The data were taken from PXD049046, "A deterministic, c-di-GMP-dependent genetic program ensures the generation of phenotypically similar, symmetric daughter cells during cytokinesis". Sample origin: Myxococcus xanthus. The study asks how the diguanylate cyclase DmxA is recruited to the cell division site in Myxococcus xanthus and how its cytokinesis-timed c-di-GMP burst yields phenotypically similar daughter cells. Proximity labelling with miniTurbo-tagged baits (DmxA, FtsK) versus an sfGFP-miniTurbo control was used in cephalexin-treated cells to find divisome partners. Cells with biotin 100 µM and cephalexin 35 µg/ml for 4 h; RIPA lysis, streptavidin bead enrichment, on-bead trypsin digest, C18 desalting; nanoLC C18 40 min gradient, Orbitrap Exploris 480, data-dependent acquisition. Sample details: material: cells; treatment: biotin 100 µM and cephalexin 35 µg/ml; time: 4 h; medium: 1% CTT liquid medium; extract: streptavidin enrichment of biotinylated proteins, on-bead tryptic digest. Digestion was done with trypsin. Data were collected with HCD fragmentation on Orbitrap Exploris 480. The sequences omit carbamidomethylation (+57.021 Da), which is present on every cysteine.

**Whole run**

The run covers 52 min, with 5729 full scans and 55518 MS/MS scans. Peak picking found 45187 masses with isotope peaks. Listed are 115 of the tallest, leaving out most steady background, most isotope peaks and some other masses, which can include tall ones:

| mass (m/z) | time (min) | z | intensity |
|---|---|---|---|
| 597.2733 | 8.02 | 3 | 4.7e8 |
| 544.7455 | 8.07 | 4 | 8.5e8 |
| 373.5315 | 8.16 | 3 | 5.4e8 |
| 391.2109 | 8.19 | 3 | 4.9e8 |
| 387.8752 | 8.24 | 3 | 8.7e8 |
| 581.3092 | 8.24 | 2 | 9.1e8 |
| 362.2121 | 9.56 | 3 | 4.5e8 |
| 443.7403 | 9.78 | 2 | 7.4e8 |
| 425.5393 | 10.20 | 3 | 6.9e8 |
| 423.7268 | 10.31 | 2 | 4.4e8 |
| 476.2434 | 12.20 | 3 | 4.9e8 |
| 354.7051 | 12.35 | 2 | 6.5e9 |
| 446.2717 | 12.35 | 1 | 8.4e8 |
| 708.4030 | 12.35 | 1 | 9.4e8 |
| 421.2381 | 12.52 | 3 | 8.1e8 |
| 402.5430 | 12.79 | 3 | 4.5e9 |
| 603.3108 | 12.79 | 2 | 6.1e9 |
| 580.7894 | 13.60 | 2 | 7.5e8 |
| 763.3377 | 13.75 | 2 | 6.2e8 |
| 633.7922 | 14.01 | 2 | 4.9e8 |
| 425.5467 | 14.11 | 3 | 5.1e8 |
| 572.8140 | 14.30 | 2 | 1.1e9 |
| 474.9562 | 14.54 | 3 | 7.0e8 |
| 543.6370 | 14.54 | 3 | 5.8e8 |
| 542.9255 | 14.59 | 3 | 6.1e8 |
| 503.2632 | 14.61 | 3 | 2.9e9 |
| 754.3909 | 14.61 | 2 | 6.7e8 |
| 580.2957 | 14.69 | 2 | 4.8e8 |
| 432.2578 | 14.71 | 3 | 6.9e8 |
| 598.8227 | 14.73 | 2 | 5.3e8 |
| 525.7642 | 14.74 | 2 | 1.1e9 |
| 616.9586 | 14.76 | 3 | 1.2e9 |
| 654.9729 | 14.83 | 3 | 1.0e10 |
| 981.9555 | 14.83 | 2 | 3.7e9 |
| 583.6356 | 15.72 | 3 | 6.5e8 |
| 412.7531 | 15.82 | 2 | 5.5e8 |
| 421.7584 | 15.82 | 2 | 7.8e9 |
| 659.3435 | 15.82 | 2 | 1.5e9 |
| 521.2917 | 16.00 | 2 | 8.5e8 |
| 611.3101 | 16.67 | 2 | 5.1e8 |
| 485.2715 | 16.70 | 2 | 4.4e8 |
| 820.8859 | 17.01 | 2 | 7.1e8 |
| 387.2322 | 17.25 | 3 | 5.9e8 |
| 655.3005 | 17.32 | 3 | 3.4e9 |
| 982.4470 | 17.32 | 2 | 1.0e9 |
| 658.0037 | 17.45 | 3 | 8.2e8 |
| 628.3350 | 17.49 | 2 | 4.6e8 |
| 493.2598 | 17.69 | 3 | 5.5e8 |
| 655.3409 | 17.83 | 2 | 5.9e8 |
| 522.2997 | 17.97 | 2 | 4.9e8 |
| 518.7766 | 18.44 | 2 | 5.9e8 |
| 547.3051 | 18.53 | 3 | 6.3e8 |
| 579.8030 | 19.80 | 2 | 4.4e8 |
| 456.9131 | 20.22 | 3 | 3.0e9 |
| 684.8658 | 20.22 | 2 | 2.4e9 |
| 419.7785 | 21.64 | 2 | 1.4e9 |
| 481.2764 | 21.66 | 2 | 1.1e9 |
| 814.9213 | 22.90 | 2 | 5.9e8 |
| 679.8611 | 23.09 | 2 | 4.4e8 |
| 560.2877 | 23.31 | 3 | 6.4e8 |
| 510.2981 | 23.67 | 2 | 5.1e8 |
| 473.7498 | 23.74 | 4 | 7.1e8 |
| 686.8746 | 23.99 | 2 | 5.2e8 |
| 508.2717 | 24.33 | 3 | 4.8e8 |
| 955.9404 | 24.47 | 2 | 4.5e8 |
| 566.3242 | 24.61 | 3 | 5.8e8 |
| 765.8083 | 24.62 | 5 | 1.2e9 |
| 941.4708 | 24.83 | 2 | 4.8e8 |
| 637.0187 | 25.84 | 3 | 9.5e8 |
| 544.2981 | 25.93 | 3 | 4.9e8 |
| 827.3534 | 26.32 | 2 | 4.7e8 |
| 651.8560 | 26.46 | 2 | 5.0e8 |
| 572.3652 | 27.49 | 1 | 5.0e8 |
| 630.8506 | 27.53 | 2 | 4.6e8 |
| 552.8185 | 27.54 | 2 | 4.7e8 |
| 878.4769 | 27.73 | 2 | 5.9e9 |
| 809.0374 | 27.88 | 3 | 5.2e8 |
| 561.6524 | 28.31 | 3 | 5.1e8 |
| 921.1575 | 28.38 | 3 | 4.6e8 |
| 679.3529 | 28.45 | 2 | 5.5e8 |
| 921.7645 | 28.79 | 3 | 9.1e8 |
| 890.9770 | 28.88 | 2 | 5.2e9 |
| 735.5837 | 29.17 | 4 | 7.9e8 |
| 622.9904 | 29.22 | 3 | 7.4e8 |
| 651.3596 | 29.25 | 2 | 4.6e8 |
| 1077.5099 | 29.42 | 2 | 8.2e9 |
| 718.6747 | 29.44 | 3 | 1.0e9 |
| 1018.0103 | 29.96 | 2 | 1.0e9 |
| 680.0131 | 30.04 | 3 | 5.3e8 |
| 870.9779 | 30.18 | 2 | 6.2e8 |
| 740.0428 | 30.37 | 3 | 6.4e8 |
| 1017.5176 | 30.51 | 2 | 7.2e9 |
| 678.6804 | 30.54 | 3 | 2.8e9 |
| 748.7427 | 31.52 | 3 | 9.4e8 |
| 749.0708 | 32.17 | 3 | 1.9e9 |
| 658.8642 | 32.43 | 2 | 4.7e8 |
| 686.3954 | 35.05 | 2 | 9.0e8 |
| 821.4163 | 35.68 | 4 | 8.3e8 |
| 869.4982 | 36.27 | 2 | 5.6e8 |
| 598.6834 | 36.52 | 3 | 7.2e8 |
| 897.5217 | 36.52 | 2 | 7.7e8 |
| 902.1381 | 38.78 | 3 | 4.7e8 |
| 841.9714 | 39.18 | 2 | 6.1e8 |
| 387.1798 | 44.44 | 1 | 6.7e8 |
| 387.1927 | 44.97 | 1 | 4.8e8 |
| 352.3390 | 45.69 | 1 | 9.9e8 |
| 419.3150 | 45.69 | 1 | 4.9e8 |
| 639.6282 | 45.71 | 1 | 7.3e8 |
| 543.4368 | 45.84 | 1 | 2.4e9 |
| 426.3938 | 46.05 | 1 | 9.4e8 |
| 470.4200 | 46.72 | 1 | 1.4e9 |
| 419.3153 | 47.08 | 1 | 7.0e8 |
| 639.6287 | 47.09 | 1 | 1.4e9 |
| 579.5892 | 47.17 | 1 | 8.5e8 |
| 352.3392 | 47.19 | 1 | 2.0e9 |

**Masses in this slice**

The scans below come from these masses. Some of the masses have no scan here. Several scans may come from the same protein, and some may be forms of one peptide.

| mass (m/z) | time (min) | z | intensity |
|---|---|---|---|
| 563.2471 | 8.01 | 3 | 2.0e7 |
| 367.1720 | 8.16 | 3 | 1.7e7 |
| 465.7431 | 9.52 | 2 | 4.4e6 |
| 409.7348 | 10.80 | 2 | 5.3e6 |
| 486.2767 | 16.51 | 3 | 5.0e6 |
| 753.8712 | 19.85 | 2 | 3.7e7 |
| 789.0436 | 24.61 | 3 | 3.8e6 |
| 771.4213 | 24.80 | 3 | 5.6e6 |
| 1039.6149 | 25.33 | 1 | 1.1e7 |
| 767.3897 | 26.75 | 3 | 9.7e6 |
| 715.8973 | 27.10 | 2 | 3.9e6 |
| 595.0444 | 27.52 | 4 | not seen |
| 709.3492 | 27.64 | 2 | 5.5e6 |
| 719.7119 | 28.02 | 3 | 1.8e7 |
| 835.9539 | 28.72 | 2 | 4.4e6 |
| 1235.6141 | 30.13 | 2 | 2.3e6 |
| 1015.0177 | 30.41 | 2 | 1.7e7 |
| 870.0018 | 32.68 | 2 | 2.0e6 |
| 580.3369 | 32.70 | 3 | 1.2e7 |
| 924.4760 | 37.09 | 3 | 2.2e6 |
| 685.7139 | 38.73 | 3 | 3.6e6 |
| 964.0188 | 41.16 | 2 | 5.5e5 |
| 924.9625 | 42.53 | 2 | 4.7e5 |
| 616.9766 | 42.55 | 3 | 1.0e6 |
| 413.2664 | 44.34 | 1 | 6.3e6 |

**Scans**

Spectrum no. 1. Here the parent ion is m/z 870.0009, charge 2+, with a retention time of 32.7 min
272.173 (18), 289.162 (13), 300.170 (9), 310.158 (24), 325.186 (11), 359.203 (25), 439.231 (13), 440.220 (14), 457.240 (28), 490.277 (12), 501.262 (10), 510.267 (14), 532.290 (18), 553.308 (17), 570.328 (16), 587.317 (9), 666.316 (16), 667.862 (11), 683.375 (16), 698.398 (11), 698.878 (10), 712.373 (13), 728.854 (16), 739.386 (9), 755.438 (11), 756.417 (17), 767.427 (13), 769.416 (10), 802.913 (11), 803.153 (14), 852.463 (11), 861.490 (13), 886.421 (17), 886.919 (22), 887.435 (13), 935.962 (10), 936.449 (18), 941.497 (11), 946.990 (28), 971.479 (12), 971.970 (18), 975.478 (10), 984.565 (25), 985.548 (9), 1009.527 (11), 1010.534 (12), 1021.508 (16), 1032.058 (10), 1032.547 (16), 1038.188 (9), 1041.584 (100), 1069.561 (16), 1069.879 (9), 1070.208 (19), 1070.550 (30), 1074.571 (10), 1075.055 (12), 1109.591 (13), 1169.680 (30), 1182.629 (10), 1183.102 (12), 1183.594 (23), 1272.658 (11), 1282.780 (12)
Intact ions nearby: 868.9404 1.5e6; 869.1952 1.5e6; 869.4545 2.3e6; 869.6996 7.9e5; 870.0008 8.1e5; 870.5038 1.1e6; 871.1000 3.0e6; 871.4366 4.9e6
Peak labels:
490.277  y4
984.565  y9
1041.584  y10
1169.680  y11
457.240  b5
570.328  b6
755.438  b8
439.231  b5-H2O
440.220  b5-NH3
861.490  precursor-NH3++
325.186  internal-NLP
Shortlist: {"SALNALKGPLGNLPAFR": "fairly confident"}
Source protein: Type VI secretion system contractile sheath small subunit (tssB, A0A4Y6B727)

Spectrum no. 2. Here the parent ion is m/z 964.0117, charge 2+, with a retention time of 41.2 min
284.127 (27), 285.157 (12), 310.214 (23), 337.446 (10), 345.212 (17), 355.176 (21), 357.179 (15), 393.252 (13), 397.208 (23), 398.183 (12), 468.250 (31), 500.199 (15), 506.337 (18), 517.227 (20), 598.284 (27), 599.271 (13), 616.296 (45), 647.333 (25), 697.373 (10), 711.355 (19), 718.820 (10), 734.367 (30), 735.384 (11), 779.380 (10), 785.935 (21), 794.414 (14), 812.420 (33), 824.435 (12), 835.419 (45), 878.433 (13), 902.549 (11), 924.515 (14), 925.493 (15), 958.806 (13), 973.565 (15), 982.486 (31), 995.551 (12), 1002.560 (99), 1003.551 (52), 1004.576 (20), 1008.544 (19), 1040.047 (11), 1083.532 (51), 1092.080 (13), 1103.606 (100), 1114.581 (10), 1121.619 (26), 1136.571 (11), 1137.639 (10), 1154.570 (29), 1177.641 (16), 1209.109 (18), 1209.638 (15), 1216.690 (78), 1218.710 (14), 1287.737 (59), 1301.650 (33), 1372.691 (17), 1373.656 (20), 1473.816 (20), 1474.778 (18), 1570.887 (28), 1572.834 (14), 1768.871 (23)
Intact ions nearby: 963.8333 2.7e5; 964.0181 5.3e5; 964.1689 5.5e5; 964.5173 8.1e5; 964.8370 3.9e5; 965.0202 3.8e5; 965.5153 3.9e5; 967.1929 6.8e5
Peak labels:
1002.560  y8
1103.606  y9
1216.690  y10
1287.737  y11
1473.816  y12
1570.887  y13
785.935  y13++
357.179  b3
711.355  b6
824.435  b7
925.493  b8
355.176  internal-PWA
398.183  internal-NPW
616.296  internal-PLEFE
Shortlist: {"LENPWALTPLEFEVLR": "fairly confident"}
Source protein: DNA-binding response regulator, LuxR family (MXAN_3711, Q1D626)

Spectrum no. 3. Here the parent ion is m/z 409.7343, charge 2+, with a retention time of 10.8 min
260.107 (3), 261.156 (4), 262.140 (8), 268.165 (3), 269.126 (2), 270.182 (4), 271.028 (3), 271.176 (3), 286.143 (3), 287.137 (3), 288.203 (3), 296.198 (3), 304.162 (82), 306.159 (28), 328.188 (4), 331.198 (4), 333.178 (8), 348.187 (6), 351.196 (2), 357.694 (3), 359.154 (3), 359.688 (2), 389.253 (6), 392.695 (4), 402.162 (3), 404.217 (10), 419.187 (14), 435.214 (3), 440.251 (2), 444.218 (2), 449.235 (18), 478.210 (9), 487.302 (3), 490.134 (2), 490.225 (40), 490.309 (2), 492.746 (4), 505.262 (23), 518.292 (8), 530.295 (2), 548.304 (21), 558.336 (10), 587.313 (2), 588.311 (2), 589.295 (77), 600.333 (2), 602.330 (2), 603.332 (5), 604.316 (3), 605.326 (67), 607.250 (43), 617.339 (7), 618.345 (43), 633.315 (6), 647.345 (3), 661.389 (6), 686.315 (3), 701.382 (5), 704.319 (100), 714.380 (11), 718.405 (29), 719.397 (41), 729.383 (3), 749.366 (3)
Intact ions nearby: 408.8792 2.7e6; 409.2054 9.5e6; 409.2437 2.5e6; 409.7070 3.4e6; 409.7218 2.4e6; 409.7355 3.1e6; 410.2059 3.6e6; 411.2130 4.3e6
Peak labels:
262.140  y2
333.178  y3
404.217  y4
505.262  y5
618.345  y6
719.397  y7
600.333  y6-H2O
701.382  y7-H2O
351.196  y7-H2O++
296.198  b3-H2O
Shortlist: {"VTLTAADK": "confident"}
Source protein: Type VI secretion system contractile sheath small subunit (tssB, A0A4Y6B727)
Apparently also in the isolation window: IDVADER, 2+, precursor 409.21. Ions: y2 304.162, b3 328.188, y3 419.187, y4 490.225, y5 589.295, y6 704.319

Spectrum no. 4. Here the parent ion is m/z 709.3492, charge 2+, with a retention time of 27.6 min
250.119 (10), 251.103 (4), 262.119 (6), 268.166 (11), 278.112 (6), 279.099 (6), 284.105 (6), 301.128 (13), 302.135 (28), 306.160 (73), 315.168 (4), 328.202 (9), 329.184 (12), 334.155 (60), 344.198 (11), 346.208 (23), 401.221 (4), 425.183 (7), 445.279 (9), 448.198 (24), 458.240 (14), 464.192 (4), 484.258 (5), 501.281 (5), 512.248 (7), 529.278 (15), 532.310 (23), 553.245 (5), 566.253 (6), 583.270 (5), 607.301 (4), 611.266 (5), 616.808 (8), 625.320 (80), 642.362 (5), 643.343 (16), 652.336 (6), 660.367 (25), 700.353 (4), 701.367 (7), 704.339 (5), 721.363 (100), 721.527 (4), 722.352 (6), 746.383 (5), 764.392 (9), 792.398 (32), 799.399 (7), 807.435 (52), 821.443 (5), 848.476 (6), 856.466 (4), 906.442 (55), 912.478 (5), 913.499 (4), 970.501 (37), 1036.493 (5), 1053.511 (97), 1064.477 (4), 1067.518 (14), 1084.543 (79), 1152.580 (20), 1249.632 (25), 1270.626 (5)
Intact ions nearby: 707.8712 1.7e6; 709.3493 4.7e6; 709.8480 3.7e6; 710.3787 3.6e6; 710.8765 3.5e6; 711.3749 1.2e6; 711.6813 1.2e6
Peak labels:
346.208  y3
445.279  y4
532.310  y5
660.367  y6
807.435  y7
970.501  y8
1084.543  y9
1270.626  y10
334.155  b2
448.198  b3
611.266  b4
329.184  y3-NH3
642.362  y6-H2O
643.343  y6-NH3
1067.518  y9-NH3
306.160  a2
583.270  a4
250.119  internal-NY-CO
278.112  internal-NY
301.128  internal-WN
315.168  internal-QSV
425.183  internal-NYF
464.192  internal-WNY
553.245  internal-NYFQ
Shortlist: {"FWNYFQSVQAK": "confident"}
Source protein: DNA-binding response regulator, LuxR family (MXAN_3711, Q1D626)

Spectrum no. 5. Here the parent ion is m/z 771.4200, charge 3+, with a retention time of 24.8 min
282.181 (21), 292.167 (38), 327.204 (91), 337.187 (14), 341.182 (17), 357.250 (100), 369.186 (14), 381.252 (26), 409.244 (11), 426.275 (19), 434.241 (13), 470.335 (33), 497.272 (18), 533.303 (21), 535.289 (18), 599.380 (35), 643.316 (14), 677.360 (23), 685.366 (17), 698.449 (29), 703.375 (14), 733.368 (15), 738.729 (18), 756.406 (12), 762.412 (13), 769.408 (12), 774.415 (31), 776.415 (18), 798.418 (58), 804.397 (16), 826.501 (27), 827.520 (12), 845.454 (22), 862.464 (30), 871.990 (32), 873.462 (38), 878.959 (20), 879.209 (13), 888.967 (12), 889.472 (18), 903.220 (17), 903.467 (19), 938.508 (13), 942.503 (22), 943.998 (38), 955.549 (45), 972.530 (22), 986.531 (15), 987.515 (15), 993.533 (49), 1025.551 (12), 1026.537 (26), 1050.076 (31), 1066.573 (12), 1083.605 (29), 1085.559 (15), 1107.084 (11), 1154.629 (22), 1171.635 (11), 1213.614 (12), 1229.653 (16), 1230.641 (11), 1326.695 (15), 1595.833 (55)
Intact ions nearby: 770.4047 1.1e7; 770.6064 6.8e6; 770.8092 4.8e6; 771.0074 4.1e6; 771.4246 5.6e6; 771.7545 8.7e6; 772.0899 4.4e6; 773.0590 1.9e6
Peak labels:
357.250  y3
470.335  y4
599.380  y5
698.449  y6
826.501  y7
955.549  y8
1083.605  y9
1326.695  y12
1595.833  y15
798.418  y15++
862.464  y16++
943.998  y17++
993.533  y18++
1050.076  y19++
1107.084  y20++
327.204  b3
426.275  b4
1229.653  b12
1066.573  y9-NH3
533.303  y9-H2O++
409.244  b4-NH3
292.167  internal-YK
Shortlist: {"VNIVYKPATGN[+0.9840]AQEQVELPLK": "fairly confident"}
Source protein: Type VI secretion system contractile sheath small subunit (tssB, A0A4Y6B727)

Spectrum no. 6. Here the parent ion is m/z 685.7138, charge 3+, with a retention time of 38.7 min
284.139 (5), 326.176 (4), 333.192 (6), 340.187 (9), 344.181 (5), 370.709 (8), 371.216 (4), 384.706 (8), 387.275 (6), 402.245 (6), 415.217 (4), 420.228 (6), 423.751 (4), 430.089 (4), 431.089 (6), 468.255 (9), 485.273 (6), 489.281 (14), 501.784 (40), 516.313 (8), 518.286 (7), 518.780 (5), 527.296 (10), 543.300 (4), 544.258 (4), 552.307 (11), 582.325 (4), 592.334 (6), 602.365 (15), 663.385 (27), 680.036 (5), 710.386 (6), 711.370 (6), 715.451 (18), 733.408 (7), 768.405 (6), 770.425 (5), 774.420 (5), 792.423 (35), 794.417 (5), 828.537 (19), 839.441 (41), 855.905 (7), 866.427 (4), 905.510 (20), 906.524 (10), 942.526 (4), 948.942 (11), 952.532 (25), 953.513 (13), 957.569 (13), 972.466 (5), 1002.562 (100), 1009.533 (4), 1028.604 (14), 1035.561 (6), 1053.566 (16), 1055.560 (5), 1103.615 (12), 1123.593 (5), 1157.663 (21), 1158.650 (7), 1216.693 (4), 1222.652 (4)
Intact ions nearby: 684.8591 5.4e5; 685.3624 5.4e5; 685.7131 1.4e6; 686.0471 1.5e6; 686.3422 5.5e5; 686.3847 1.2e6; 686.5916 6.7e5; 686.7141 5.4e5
Against scan 2, this peptide measures about 128.11 Da heavier. Recurring here: that scan's y8, y9 and y10. Shifted by that mass: scan 2's b7 to 952.532 (b8 here).
Peak labels:
387.275  y3
516.313  y4
663.385  y5
792.423  y6
905.510  y7
1002.562  y8
501.784  y8++
1103.615  y9
552.307  y9++
1216.693  y10
485.273  b4
582.325  b5
768.405  b6
384.706  b6++
839.441  b7
420.228  b7++
952.532  b8
1053.566  b9
527.296  b9++
770.425  b13++
774.420  y6-H2O
543.300  y9-H2O++
468.255  b8-NH3++
1035.561  b9-H2O
518.286  b9-H2O++
518.780  b9-NH3++
680.036  precursor-NH3+++
284.139  internal-PW
340.187  internal-PLE
Shortlist: {"KLENPWALTPLEFEVLR": "confident"}
Source protein: DNA-binding response regulator, LuxR family (MXAN_3711, Q1D626)
Apparently also in the isolation window: TLEAEILLSAVGR, 2+, precursor 686.40. Ions: b3 344.181, y4 402.245, b4 415.217, y5 489.281, b5 544.258, y6 602.365, y7 715.451, y8 828.537, y9 957.569

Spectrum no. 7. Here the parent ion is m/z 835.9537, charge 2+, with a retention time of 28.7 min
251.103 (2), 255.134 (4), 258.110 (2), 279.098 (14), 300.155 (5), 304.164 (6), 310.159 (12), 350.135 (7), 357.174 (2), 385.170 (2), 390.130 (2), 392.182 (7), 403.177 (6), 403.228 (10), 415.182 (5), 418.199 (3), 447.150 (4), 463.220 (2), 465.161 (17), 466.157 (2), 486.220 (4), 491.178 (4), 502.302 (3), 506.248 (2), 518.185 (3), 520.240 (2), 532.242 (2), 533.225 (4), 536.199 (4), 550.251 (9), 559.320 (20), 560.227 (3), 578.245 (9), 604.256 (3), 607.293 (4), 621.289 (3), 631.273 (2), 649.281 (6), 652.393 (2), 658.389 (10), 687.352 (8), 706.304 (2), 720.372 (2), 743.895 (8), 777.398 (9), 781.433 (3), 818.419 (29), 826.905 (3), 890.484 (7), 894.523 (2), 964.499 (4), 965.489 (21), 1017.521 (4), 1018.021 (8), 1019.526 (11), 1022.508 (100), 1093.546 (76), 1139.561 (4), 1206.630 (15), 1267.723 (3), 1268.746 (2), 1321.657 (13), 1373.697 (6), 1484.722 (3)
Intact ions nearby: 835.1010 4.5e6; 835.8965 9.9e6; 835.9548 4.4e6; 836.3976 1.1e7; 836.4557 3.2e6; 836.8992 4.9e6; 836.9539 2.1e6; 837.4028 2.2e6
Peak labels:
506.248  y4
607.293  y5
720.372  y6
777.398  y7
890.484  y8
1019.526  y9
1373.697  y10
687.352  y10++
743.895  y11++
652.393  b4
781.433  b5
894.523  b6
Shortlist: {"ALIK[+226.0776]ELGLTEETK": "tentative"}
Source protein: Type VI secretion system contractile sheath small subunit (tssB, A0A4Y6B727), if the peptide is right

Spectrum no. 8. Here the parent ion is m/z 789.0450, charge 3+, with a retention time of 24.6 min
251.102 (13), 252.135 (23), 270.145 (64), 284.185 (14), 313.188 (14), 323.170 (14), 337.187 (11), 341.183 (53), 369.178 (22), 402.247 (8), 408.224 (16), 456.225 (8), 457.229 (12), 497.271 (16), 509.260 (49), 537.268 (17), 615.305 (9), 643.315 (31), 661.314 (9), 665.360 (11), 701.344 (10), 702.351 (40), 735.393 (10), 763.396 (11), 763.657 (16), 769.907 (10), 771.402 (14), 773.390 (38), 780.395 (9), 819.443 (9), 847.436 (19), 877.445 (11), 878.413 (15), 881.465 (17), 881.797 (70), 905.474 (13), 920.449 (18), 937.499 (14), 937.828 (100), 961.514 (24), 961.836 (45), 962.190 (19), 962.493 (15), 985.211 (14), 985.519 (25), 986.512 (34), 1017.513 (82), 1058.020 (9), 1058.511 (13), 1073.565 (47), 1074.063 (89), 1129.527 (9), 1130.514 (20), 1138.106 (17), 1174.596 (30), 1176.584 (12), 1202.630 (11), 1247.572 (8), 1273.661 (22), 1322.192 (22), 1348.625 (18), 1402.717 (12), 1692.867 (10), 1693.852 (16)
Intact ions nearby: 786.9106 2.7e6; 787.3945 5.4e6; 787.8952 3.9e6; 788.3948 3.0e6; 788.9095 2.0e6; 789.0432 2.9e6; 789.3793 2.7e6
Peak labels:
402.247  y4
323.170  y6++
702.351  y7
773.390  y8
920.449  y9
1017.513  y10
509.260  y10++
1058.020  y20++
251.102  b2
878.413  b7
1247.572  b11
1348.625  b12
643.315  y13-H2O++
252.135  internal-ATP-H2O
270.145  internal-ATP
Shortlist: {"SYTFELHPSNATPFAGNEGAVR": "fairly confident"}
Source protein: Uncharacterized protein (MXAN_2462, Q1D9J1)

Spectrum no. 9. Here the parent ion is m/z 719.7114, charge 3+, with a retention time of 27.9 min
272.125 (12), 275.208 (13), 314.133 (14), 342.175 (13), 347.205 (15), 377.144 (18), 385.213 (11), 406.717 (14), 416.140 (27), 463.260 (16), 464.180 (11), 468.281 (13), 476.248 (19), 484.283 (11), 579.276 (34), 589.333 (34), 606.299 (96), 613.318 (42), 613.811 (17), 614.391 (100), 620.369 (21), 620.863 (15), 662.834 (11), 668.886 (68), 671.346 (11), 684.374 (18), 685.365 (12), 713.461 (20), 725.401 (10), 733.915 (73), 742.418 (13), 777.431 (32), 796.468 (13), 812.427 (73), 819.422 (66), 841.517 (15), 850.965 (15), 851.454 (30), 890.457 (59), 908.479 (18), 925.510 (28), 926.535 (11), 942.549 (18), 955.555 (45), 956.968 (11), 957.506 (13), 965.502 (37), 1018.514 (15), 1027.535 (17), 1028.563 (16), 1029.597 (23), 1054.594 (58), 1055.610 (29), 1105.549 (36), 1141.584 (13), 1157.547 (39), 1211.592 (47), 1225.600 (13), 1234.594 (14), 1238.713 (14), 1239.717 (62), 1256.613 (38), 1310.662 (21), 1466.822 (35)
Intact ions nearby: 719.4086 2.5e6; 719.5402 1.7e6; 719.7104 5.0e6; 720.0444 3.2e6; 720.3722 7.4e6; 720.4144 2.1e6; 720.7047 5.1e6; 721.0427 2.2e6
Peak labels:
275.208  y2
614.391  y5
713.461  y6
841.517  y7
955.555  y8
620.863  y11++
1466.822  y13
733.915  y13++
777.431  y14++
850.965  y15++
908.479  y16++
965.502  y17++
342.175  b3
725.401  y13-NH3++
314.133  internal-SPE
377.144  internal-NDF
464.180  internal-NDFS
468.281  internal-PELK
Shortlist: {"NLNDFSPESVVNQVPELKK": "confident"}
Source protein: Type VI secretion system contractile sheath small subunit (tssB, A0A4Y6B727)
Apparently also in the isolation window: VRDLEAQLESQATELETAR, 3+, precursor 720.37. Ions: y3 347.205, y4 476.248, y5 589.333, b7 812.427, y7 819.422, y8 890.457, b8 925.510, y9 1018.514, y10 1105.549, b10 1141.584, y11 1234.594

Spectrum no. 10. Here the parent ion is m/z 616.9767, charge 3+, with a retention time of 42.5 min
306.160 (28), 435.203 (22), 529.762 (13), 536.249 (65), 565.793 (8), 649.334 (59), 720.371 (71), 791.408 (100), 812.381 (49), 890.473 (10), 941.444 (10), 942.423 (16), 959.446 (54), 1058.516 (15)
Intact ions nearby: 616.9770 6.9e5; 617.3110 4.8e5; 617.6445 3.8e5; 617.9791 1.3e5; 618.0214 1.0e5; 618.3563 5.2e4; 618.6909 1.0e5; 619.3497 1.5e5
Peak labels:
306.160  y2
435.203  y3
536.249  y4
649.334  y5
720.371  y6
791.408  y7
890.473  y8
812.381  b8
959.446  b9
1058.516  b10
941.444  b9-H2O
942.423  b9-NH3
Shortlist: {"APANLTEDFVAALTEMR": "confident"}
Source protein: Uncharacterized protein (BHS09_17305, A0AAE6G0G5)

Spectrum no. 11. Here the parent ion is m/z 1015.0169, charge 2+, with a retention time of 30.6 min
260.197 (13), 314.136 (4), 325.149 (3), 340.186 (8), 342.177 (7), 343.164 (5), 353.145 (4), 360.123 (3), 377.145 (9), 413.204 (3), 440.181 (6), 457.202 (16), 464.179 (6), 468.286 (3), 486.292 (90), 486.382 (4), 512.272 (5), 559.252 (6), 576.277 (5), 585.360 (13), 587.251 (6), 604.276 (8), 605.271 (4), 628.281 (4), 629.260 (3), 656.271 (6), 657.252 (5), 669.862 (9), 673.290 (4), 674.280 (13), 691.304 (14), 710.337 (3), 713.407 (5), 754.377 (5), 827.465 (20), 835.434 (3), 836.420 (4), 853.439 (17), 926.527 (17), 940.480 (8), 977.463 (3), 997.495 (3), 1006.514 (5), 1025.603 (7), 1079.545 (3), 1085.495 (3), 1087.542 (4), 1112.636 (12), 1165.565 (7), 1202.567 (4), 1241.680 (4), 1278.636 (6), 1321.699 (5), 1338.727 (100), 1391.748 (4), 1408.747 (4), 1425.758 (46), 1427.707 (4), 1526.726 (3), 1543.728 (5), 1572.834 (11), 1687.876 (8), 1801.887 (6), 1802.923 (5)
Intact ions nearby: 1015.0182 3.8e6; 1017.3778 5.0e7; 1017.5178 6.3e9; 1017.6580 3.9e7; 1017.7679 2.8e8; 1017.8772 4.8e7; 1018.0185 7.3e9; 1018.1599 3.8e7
Relative to scan 9, this peptide measures about 128.09 Da lighter. Shared peaks include that scan's b3. Moved by the same mass: that scan's y5 to 486.292 (y4 here), y6 to 585.360 (y5 here), y7 to 713.407 (y6 here), y8 to 827.465 (y7 here), y13 to 1338.727 (y12 here).
Peak labels:
260.197  y2
486.292  y4
585.360  y5
713.407  y6
827.465  y7
926.527  y8
1025.603  y9
1112.636  y10
1241.680  y11
1338.727  y12
669.862  y12++
1425.758  y13
1572.834  y14
1687.876  y15
1801.887  y16
342.177  b3
457.202  b4
604.276  b5
691.304  b6
1202.567  b11
1543.728  b14
468.286  y4-H2O
1321.699  y12-NH3
1408.747  y13-NH3
835.434  y15-H2O++
325.149  b3-NH3
440.181  b4-NH3
587.251  b5-NH3
673.290  b6-H2O
674.280  b6-NH3
1085.495  b10-H2O
1526.726  b14-NH3
576.277  a5
1006.514  precursor-NH3++
314.136  internal-SPE
340.186  internal-PEL
343.164  internal-LND
377.145  internal-NDF
413.204  internal-PESV
464.179  internal-NDFS
512.272  internal-PESVV
Shortlist: {"NLNDFSPESVVNQVPELK": "confident"}
Source protein: Type VI secretion system contractile sheath small subunit (tssB, A0A4Y6B727)

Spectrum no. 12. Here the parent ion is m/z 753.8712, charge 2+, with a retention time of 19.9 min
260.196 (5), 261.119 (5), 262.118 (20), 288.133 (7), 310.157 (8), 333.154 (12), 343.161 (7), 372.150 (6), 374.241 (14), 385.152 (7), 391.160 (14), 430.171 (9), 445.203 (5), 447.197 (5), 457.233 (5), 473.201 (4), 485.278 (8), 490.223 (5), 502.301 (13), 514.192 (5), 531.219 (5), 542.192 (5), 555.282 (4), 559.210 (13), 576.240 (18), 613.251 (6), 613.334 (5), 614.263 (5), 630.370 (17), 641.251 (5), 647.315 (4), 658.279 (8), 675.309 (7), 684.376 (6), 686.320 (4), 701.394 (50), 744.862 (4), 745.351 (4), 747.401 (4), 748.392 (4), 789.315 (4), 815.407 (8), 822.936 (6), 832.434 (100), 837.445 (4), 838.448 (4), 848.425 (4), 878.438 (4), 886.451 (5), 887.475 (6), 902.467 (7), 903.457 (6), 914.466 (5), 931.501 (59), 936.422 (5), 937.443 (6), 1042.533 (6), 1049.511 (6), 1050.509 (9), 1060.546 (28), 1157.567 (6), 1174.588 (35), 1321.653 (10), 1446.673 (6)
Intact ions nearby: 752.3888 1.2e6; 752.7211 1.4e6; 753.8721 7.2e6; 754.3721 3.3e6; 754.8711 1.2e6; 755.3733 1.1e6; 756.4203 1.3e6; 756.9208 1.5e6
Peak labels:
260.196  y2
374.241  y3
502.301  y4
701.394  y6
832.434  y7
931.501  y8
1060.546  y9
1174.588  y10
1321.653  y11
333.154  b3
447.197  b4
576.240  b5
675.309  b6
613.334  y5-NH3
815.407  y7-NH3
1042.533  y9-H2O
1157.567  y10-NH3
430.171  b4-NH3
559.210  b5-NH3
658.279  b6-NH3
789.315  b7-NH3
647.315  a6
744.862  precursor-H2O++
745.351  precursor-NH3++
262.118  internal-NF
343.161  internal-NEV
391.160  internal-FNE
Shortlist: {"ANFNEVMAQQNLK": "confident"}
Source protein: Type VI secretion system contractile sheath small subunit (tssB, A0A4Y6B727)

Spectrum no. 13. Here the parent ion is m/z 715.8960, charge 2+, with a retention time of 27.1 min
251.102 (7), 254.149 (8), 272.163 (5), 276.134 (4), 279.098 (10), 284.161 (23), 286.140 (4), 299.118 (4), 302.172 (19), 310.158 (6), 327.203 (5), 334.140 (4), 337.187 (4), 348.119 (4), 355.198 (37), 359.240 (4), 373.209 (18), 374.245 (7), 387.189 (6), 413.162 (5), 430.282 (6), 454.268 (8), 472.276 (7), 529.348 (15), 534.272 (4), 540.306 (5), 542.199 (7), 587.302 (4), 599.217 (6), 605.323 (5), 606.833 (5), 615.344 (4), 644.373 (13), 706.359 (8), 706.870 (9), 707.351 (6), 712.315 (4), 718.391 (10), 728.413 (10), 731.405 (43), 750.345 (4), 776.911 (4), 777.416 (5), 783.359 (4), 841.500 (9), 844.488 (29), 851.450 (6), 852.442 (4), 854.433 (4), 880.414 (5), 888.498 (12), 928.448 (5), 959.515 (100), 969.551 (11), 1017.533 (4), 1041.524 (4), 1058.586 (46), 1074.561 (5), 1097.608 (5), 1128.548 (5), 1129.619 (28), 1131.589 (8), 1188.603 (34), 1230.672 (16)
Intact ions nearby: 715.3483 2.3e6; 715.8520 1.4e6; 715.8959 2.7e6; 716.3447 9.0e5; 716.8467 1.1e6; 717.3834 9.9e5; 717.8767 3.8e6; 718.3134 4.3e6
Peak labels:
359.240  y3
430.282  y4
529.348  y5
644.373  y6
731.405  y7
844.488  y8
959.515  y9
1058.586  y10
1129.619  y11
1230.672  y12
302.172  b3
373.209  b4
472.276  b5
587.302  b6
606.833  y12-H2O++
284.161  b3-H2O
355.198  b4-H2O
454.268  b5-H2O
286.140  internal-AVD
387.189  internal-TAVD
Shortlist: {"SLTAVDLSDVAIAR": "confident"}
Source protein: Conserved domain protein (MXAN_3931, Q1D5G2)

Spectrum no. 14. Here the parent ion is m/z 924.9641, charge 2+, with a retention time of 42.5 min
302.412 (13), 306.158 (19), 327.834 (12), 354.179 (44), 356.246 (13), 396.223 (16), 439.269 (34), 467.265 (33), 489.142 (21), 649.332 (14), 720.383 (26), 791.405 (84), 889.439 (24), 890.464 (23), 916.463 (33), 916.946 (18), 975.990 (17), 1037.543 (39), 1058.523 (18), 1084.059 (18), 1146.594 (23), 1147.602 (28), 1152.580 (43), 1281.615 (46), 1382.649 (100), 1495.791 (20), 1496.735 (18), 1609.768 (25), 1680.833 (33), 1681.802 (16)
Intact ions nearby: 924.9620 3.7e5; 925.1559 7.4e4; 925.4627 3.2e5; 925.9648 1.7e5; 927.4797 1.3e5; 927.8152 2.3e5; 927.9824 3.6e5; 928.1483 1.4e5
The same neutral mass as scan 10, at another charge and at about the same time. Shared peaks include that scan's b10, y2, y5, y6, y7 and y8.
Peak labels:
306.158  y2
649.332  y5
720.383  y6
791.405  y7
890.464  y8
1037.543  y9
1152.580  y10
1281.615  y11
1382.649  y12
1609.768  y14
1680.833  y15
889.439  y16++
354.179  b4
467.265  b5
1058.523  b10
439.269  a5
916.463  precursor-NH3++
396.223  internal-PANL
Shortlist: {"APANLTEDFVAALTEMR": "confident"}
Source protein: Uncharacterized protein (BHS09_17305, A0AAE6G0G5)

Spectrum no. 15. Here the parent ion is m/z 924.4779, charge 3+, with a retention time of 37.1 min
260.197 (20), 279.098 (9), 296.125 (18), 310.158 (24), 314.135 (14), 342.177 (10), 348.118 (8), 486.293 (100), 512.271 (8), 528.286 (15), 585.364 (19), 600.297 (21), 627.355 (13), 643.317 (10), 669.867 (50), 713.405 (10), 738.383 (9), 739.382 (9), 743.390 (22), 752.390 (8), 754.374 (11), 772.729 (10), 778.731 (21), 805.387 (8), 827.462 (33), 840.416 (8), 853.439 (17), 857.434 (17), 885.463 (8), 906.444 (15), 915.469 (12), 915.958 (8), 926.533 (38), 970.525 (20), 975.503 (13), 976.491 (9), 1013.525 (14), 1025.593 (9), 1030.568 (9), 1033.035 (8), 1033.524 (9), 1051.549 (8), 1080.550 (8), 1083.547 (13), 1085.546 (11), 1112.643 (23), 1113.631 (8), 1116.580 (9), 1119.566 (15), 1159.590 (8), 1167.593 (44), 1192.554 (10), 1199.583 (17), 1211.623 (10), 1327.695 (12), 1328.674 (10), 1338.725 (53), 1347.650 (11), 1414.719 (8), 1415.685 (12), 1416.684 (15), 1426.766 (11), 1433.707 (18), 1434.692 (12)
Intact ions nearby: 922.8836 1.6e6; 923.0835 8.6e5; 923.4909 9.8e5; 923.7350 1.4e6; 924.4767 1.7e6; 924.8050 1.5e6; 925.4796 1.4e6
Compared with scan 11, this peptide measures about 742.39 Da heavier. Shared peaks include scan 11's y4, y5, y7, y8, y9, y10, y12 and y12++. Shifted by that mass: scan 11's b4 to 1199.583 (b8 here).
Peak labels:
260.197  y2
486.293  y4
585.364  y5
827.462  y7
926.533  y8
1025.593  y9
1112.643  y10
1338.725  y12
669.867  y12++
743.390  b4
857.434  b5
970.525  b6
1199.583  b8
600.297  b8++
840.416  b5-NH3
1415.685  b10-H2O
296.125  internal-SPE-H2O
314.135  internal-SPE
342.177  internal-NLN
512.271  internal-PESVV
1416.684  b10-H2O iso1
Shortlist: {"LQFK[+226.0776]NLNDFSPESVVNQVPELK": "fairly confident"}
Source protein: Type VI secretion system contractile sheath small subunit (tssB, A0A4Y6B727)

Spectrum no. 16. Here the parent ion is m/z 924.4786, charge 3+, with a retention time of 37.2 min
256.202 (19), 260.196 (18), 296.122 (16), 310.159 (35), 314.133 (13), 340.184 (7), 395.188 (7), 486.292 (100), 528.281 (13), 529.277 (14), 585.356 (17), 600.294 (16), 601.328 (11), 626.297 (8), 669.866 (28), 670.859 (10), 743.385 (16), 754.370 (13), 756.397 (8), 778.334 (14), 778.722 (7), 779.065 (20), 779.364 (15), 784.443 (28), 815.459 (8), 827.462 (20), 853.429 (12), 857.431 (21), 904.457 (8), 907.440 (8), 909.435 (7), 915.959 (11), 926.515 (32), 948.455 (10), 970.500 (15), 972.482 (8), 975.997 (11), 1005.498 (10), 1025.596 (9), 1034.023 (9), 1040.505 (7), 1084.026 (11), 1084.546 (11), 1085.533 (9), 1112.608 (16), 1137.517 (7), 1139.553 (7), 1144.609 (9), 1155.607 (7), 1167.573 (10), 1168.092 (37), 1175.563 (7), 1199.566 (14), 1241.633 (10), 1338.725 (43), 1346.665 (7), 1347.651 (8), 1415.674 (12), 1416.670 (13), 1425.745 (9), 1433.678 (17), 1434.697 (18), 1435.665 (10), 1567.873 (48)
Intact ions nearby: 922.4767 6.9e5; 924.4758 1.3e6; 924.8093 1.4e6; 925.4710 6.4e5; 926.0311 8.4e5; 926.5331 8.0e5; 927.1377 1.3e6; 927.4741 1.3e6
Same precursor as scan 15 and at about the same time. Shared peaks include scan 15's y2, y4, y5, y7, y8, y9, y12 and y12++.
Peak labels:
260.196  y2
486.292  y4
585.356  y5
827.462  y7
926.515  y8
1025.596  y9
1112.608  y10
1338.725  y12
669.866  y12++
1425.745  y13
743.385  b4
857.431  b5
970.500  b6
1084.546  b7
1199.566  b8
600.294  b8++
1346.665  b9
1433.678  b10
1415.674  b10-H2O
1416.670  b10-NH3
1085.533  b17-NH3++
296.122  internal-SPE-H2O
314.133  internal-SPE
340.184  internal-PEL
Shortlist: {"LQFK[+226.0776]NLNDFSPESVVNQVPELK": "fairly confident"}
Source protein: Type VI secretion system contractile sheath small subunit (tssB, A0A4Y6B727)

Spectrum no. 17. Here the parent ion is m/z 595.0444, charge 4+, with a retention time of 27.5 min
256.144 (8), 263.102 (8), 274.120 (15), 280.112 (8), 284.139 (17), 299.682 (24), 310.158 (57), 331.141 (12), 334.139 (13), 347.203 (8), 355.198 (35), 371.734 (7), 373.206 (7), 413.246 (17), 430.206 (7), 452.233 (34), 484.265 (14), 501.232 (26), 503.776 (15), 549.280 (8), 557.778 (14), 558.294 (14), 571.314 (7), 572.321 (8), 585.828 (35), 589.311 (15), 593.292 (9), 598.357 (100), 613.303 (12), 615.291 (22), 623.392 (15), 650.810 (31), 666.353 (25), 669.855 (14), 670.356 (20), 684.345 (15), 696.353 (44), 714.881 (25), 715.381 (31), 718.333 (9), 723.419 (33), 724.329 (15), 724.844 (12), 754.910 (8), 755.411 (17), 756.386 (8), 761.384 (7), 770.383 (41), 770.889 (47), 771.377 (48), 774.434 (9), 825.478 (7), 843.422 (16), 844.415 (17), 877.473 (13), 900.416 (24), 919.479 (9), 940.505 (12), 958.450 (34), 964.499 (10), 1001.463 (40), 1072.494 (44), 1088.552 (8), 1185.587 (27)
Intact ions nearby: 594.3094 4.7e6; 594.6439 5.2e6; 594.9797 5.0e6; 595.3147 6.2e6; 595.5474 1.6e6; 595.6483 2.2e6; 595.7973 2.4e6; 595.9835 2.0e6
Peak labels:
347.203  y3
484.265  y4
613.303  y5
684.345  y6
771.377  y7
900.416  y8
1001.463  y9
501.232  y9++
557.778  y10++
615.291  y11++
650.810  y12++
623.392  b7
334.139  internal-FAD
430.206  internal-PGGAF
Shortlist: {"VLKPGGAFCFADITESAEHTAR": "confident"}
Source protein: Conserved domain protein (MXAN_3931, Q1D5G2)

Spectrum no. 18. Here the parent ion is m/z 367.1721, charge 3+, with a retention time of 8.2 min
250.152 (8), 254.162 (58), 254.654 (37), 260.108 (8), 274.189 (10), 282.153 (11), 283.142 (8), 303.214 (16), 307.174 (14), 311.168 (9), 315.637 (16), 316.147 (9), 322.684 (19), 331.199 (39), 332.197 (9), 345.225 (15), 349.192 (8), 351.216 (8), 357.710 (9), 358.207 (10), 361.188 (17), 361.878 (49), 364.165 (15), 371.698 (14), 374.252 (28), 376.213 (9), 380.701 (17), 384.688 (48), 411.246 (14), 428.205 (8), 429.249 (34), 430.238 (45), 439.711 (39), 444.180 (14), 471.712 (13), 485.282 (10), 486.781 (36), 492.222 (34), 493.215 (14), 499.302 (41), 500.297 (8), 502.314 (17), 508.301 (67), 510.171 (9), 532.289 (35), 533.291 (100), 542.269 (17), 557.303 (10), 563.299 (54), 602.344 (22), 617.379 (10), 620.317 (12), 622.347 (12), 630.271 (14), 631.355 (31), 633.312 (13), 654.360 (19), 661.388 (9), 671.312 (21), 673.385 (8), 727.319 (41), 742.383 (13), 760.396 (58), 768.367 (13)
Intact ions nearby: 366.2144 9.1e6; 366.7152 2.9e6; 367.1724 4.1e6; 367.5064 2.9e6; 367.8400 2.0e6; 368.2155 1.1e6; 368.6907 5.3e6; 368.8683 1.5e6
Peak labels:
493.215  y4
630.271  y5
315.637  y5++
727.319  y6
364.165  y6++
444.180  y7++
316.147  y3-NH3
Shortlist: {"IVCPHCDAK": "fairly confident"}
Source protein: Uncharacterized protein (BHS09_17305, A0AAE6G0G5)

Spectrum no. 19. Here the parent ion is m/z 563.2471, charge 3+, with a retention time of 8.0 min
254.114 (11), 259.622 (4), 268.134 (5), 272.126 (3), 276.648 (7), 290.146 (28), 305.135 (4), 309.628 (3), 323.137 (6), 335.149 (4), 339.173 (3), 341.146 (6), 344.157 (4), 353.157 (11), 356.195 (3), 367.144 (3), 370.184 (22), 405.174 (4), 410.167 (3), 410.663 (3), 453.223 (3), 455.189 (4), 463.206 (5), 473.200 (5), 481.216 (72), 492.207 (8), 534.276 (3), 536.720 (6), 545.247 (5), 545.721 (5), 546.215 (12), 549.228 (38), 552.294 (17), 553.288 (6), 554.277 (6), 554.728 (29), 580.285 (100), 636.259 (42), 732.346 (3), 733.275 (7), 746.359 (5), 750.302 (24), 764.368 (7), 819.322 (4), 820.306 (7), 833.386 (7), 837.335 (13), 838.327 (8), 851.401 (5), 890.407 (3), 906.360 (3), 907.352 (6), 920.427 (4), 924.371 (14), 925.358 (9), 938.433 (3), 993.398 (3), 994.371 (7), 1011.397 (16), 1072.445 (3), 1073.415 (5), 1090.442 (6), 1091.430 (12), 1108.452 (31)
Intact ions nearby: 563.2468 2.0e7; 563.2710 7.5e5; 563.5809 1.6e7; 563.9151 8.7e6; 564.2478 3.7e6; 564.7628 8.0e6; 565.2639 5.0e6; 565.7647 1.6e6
Peak labels:
290.146  y2
405.174  y3
492.207  y4
549.228  y5
636.259  y6
750.302  y7
837.335  y8
924.371  y9
1011.397  y10
1108.452  y11
554.728  y11++
353.157  b3
481.216  b4
580.285  b5
339.173  b6++
764.368  b7
851.401  b8
938.433  b9
309.628  y6-H2O++
733.275  y7-NH3
367.144  y7-NH3++
819.322  y8-H2O
820.306  y8-NH3
410.167  y8-H2O++
906.360  y9-H2O
993.398  y10-H2O
994.371  y10-NH3
1090.442  y11-H2O
1091.430  y11-NH3
545.721  y11-H2O++
546.215  y11-NH3++
335.149  b3-H2O
463.206  b4-H2O
746.359  b7-H2O
833.386  b8-H2O
920.427  b9-H2O
453.223  a4
552.294  a5
254.114  internal-PSS-H2O
272.126  internal-PSS
344.157  internal-SQQ
356.195  internal-QQV
473.200  internal-PSSSN
Shortlist: {"HSQQVPSSSNSGSDDR": "confident"}
Source protein: StkA (stkA, B2BJB7)

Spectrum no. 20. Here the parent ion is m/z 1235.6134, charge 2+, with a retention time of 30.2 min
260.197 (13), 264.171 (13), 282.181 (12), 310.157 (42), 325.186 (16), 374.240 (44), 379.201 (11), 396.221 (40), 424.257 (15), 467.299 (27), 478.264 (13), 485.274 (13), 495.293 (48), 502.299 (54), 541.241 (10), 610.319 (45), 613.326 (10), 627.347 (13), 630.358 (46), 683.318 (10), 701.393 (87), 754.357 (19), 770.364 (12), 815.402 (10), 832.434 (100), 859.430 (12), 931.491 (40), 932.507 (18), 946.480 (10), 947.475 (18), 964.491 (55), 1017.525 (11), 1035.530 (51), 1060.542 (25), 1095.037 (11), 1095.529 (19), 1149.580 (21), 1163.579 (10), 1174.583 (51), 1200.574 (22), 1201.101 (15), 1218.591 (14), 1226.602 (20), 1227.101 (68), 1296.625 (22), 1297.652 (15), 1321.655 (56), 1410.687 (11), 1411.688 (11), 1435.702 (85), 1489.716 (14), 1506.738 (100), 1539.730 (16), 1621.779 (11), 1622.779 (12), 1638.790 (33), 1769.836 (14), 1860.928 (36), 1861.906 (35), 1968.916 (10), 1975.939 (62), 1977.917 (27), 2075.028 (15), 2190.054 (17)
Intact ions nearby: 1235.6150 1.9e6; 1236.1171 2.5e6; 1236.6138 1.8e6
Against scan 12, this peptide measures about 963.48 Da heavier. Recurring here: scan 12's y3, y4, y6, y7, y8, y9, y10 and y11. Shifted by that mass: scan 12's b3 to 1296.625 (b10 here), b4 to 1410.687 (b11 here), b5 to 1539.730 (b12 here), b6 to 1638.790 (b13 here).
Peak labels:
260.197  y2
374.240  y3
502.299  y4
630.358  y5
701.393  y6
832.434  y7
931.491  y8
1060.542  y9
1174.583  y10
1321.655  y11
1435.702  y12
1506.738  y13
1860.928  y14
1975.939  y15
2075.028  y16
1095.037  y17++
282.181  b3
396.221  b4
495.293  b5
610.319  b6
964.491  b7
1035.530  b8
1149.580  b9
1296.625  b10
1410.687  b11
1539.730  b12
770.364  b12++
1638.790  b13
1769.836  b14
1968.916  b16
485.274  y4-NH3
613.326  y5-NH3
815.402  y7-NH3
1489.716  y13-NH3
264.171  b3-H2O
379.201  b4-NH3
478.264  b5-NH3
946.480  b7-H2O
947.475  b7-NH3
1017.525  b8-H2O
1621.779  b13-NH3
467.299  a5
1226.602  precursor-H2O++
1227.101  precursor-NH3++
325.186  internal-PIN
424.257  internal-PINV
541.241  internal-DK[+226.0776]A
683.318  internal-NVDK[+226.0776]
1095.529  y17++ iso1
1411.688  b11 iso1
1622.779  b13-NH3 iso1
Shortlist: {"APINVDK[+226.0776]ANFNEVMAQQNLK": "leaning"}
Source protein: Type VI secretion system contractile sheath small subunit (tssB, A0A4Y6B727), if the peptide is right

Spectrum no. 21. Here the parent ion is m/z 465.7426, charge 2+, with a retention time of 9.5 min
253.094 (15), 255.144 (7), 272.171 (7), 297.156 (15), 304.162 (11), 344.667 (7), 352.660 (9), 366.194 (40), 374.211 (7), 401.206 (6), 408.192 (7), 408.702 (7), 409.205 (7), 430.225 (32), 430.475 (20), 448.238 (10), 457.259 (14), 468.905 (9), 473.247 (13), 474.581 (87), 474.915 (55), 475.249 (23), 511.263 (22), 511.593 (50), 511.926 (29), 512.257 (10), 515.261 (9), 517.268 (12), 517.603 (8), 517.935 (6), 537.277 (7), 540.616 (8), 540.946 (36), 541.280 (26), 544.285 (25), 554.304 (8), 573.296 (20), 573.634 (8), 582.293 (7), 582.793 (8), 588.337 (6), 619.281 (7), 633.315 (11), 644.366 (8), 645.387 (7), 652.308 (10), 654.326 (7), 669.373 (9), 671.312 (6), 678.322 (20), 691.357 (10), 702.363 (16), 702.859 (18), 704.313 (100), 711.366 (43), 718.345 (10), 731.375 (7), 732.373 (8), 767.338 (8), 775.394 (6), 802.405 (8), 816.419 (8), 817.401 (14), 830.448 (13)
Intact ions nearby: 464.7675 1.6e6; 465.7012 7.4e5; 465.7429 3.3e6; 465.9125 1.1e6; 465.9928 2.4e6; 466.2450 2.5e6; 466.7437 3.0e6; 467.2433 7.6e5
Peak labels:
272.171  y2
473.247  y4
544.285  y5
704.313  y6
352.660  y6++
817.401  y7
409.205  y7++
255.144  y2-NH3
Shortlist: {"IICASNPR": "confident"}
Source protein: Large ribosomal subunit protein bL36 (rpmJ, Q1D752)

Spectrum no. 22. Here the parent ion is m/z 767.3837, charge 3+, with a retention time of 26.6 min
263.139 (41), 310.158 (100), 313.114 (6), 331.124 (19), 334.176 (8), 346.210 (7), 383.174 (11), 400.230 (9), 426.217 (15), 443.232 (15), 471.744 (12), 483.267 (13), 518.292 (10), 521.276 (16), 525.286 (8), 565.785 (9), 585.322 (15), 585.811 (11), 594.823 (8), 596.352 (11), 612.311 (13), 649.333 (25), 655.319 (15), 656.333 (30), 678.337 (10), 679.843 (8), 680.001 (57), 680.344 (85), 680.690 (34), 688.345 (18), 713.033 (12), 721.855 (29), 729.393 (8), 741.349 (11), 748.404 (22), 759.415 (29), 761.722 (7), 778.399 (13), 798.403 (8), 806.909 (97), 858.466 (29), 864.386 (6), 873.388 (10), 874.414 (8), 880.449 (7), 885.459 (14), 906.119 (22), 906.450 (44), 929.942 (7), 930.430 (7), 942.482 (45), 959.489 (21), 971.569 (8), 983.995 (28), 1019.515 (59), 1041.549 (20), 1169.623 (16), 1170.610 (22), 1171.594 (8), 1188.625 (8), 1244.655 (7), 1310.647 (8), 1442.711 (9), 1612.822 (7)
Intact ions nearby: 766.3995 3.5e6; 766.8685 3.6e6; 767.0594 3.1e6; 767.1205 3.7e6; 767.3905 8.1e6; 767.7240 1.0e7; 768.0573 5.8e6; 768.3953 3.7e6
Peak labels:
518.292  y4
649.333  y5
748.404  y6
885.459  y7
443.232  y7++
942.482  y8
471.744  y8++
1041.549  y9
521.276  y9++
678.337  y12++
1442.711  y13
721.855  y13++
778.399  y14++
1612.822  y15
806.909  y15++
983.995  y16++
656.333  y16+++
1019.515  y17++
713.033  y18+++
263.139  b2
334.176  b3
688.345  b4
565.785  b9++
679.843  b11++
612.311  y11-H2O++
798.403  y15-NH3++
426.217  internal-AK[+226.0776]
525.286  internal-VAK[+226.0776]
Shortlist: {"YVAK[+226.0776]GLSNAEVGHVMTLER": "fairly confident"}
Source protein: DNA-binding response regulator, LuxR family (MXAN_3711, Q1D626)

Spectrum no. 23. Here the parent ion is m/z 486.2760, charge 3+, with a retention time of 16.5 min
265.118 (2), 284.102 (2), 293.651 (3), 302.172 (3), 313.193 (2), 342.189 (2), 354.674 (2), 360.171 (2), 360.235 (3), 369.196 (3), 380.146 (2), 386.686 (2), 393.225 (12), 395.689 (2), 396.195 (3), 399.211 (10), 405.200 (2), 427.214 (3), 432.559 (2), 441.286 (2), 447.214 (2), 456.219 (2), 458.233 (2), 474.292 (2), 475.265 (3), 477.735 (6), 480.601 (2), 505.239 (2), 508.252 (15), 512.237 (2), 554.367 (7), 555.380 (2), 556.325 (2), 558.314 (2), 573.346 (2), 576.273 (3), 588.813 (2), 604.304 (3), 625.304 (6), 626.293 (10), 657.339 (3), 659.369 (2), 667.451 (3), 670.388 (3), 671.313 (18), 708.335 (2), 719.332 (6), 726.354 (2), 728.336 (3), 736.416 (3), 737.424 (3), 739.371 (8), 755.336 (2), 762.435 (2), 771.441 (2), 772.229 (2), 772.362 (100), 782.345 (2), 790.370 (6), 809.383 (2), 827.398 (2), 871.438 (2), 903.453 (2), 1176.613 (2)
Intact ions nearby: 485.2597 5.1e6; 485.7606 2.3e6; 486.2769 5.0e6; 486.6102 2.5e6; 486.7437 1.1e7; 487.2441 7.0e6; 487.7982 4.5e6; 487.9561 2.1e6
Peak labels:
360.235  y3
475.265  y4
604.304  y5
719.332  y6
360.171  y6++
790.370  y7
395.689  y7++
903.453  y8
441.286  b4
554.367  b5
667.451  b6
458.233  y4-NH3
293.651  y5-H2O++
772.362  y7-H2O
386.686  y7-H2O++
480.601  precursor-NH3+++
Shortlist: {"KLQALLADEDGRK": "confident"}
Source protein: Type VI secretion system contractile sheath small subunit (tssB, A0A4Y6B727)
Apparently also in the isolation window: TVTYDFAR, 2+, precursor 486.74. Ions: b3 302.172, y3 393.225, y4 508.252, y5 671.313, y7 871.438

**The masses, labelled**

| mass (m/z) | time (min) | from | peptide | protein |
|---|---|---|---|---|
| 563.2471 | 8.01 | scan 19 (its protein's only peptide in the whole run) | HSQQVPSSSNSGSDDR | stkA (rests on one peptide) |
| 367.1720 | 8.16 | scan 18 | IVCPHCDAK | Uncharacterized protein (A0AAE6G0G5) |
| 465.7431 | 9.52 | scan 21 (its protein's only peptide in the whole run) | IICASNPR | rpmJ (rests on one peptide) |
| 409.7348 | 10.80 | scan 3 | VTLTAADK | tssB |
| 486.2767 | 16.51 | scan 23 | KLQALLADEDGRK | tssB |
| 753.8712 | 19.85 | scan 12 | ANFNEVMAQQNLK | tssB |
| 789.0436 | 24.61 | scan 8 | SYTFELHPSNATPFAGNEGAVR | Uncharacterized protein (Q1D9J1) |
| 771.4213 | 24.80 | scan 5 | VNIVYKPATGN[+0.9840]AQEQVELPLK | tssB |
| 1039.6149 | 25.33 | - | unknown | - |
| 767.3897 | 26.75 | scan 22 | YVAK[+226.0776]GLSNAEVGHVMTLER | DNA-binding response regulator, LuxR family (Q1D626) |
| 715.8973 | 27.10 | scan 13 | SLTAVDLSDVAIAR | Conserved domain protein (Q1D5G2) |
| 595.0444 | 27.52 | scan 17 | VLKPGGAFCFADITESAEHTAR | Conserved domain protein (Q1D5G2) |
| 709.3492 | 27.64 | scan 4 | FWNYFQSVQAK | DNA-binding response regulator, LuxR family (Q1D626) |
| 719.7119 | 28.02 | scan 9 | NLNDFSPESVVNQVPELKK | tssB |
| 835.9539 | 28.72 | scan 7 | ALIK[+226.0776]ELGLTEETK (only a guess) | tssB, if the peptide is right |
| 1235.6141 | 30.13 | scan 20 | APINVDK[+226.0776]ANFNEVMAQQNLK (uncertain) | tssB, if the peptide is right |
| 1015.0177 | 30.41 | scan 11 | NLNDFSPESVVNQVPELK | tssB |
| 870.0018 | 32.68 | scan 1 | SALNALKGPLGNLPAFR | tssB |
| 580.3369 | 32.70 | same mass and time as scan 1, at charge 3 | SALNALKGPLGNLPAFR | tssB |
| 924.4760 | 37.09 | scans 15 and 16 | LQFK[+226.0776]NLNDFSPESVVNQVPELK | tssB |
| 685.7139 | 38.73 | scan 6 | KLENPWALTPLEFEVLR | DNA-binding response regulator, LuxR family (Q1D626) |
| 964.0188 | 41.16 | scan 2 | LENPWALTPLEFEVLR | DNA-binding response regulator, LuxR family (Q1D626) |
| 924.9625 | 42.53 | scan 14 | APANLTEDFVAALTEMR | Uncharacterized protein (A0AAE6G0G5) |
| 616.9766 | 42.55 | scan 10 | APANLTEDFVAALTEMR | Uncharacterized protein (A0AAE6G0G5) |
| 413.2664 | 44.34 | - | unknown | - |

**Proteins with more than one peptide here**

- Scans 1, 3, 5, 9, 11, 12, 15, 16 and 23: 8 peptides of Type VI secretion system contractile sheath small subunit (tssB, A0A4Y6B727). These scans cover residues 13-33, 60-80, 93-115, 121-137 and 139-151 of its 164 residues. Scans 7 and 20 may belong here too.
- Scans 2, 4, 6 and 22: 4 peptides of DNA-binding response regulator, LuxR family (MXAN_3711, Q1D626). These scans cover residues 137-147 and 154-189 of its 223 residues.
- Scans 10, 14 and 18: 2 peptides of Uncharacterized protein (BHS09_17305, A0AAE6G0G5). These scans cover residues 36-61 of its 127 residues.
- Scans 13 and 17: 2 peptides of Conserved domain protein (MXAN_3931, Q1D5G2). These scans cover residues 106-119 and 171-192 of its 290 residues.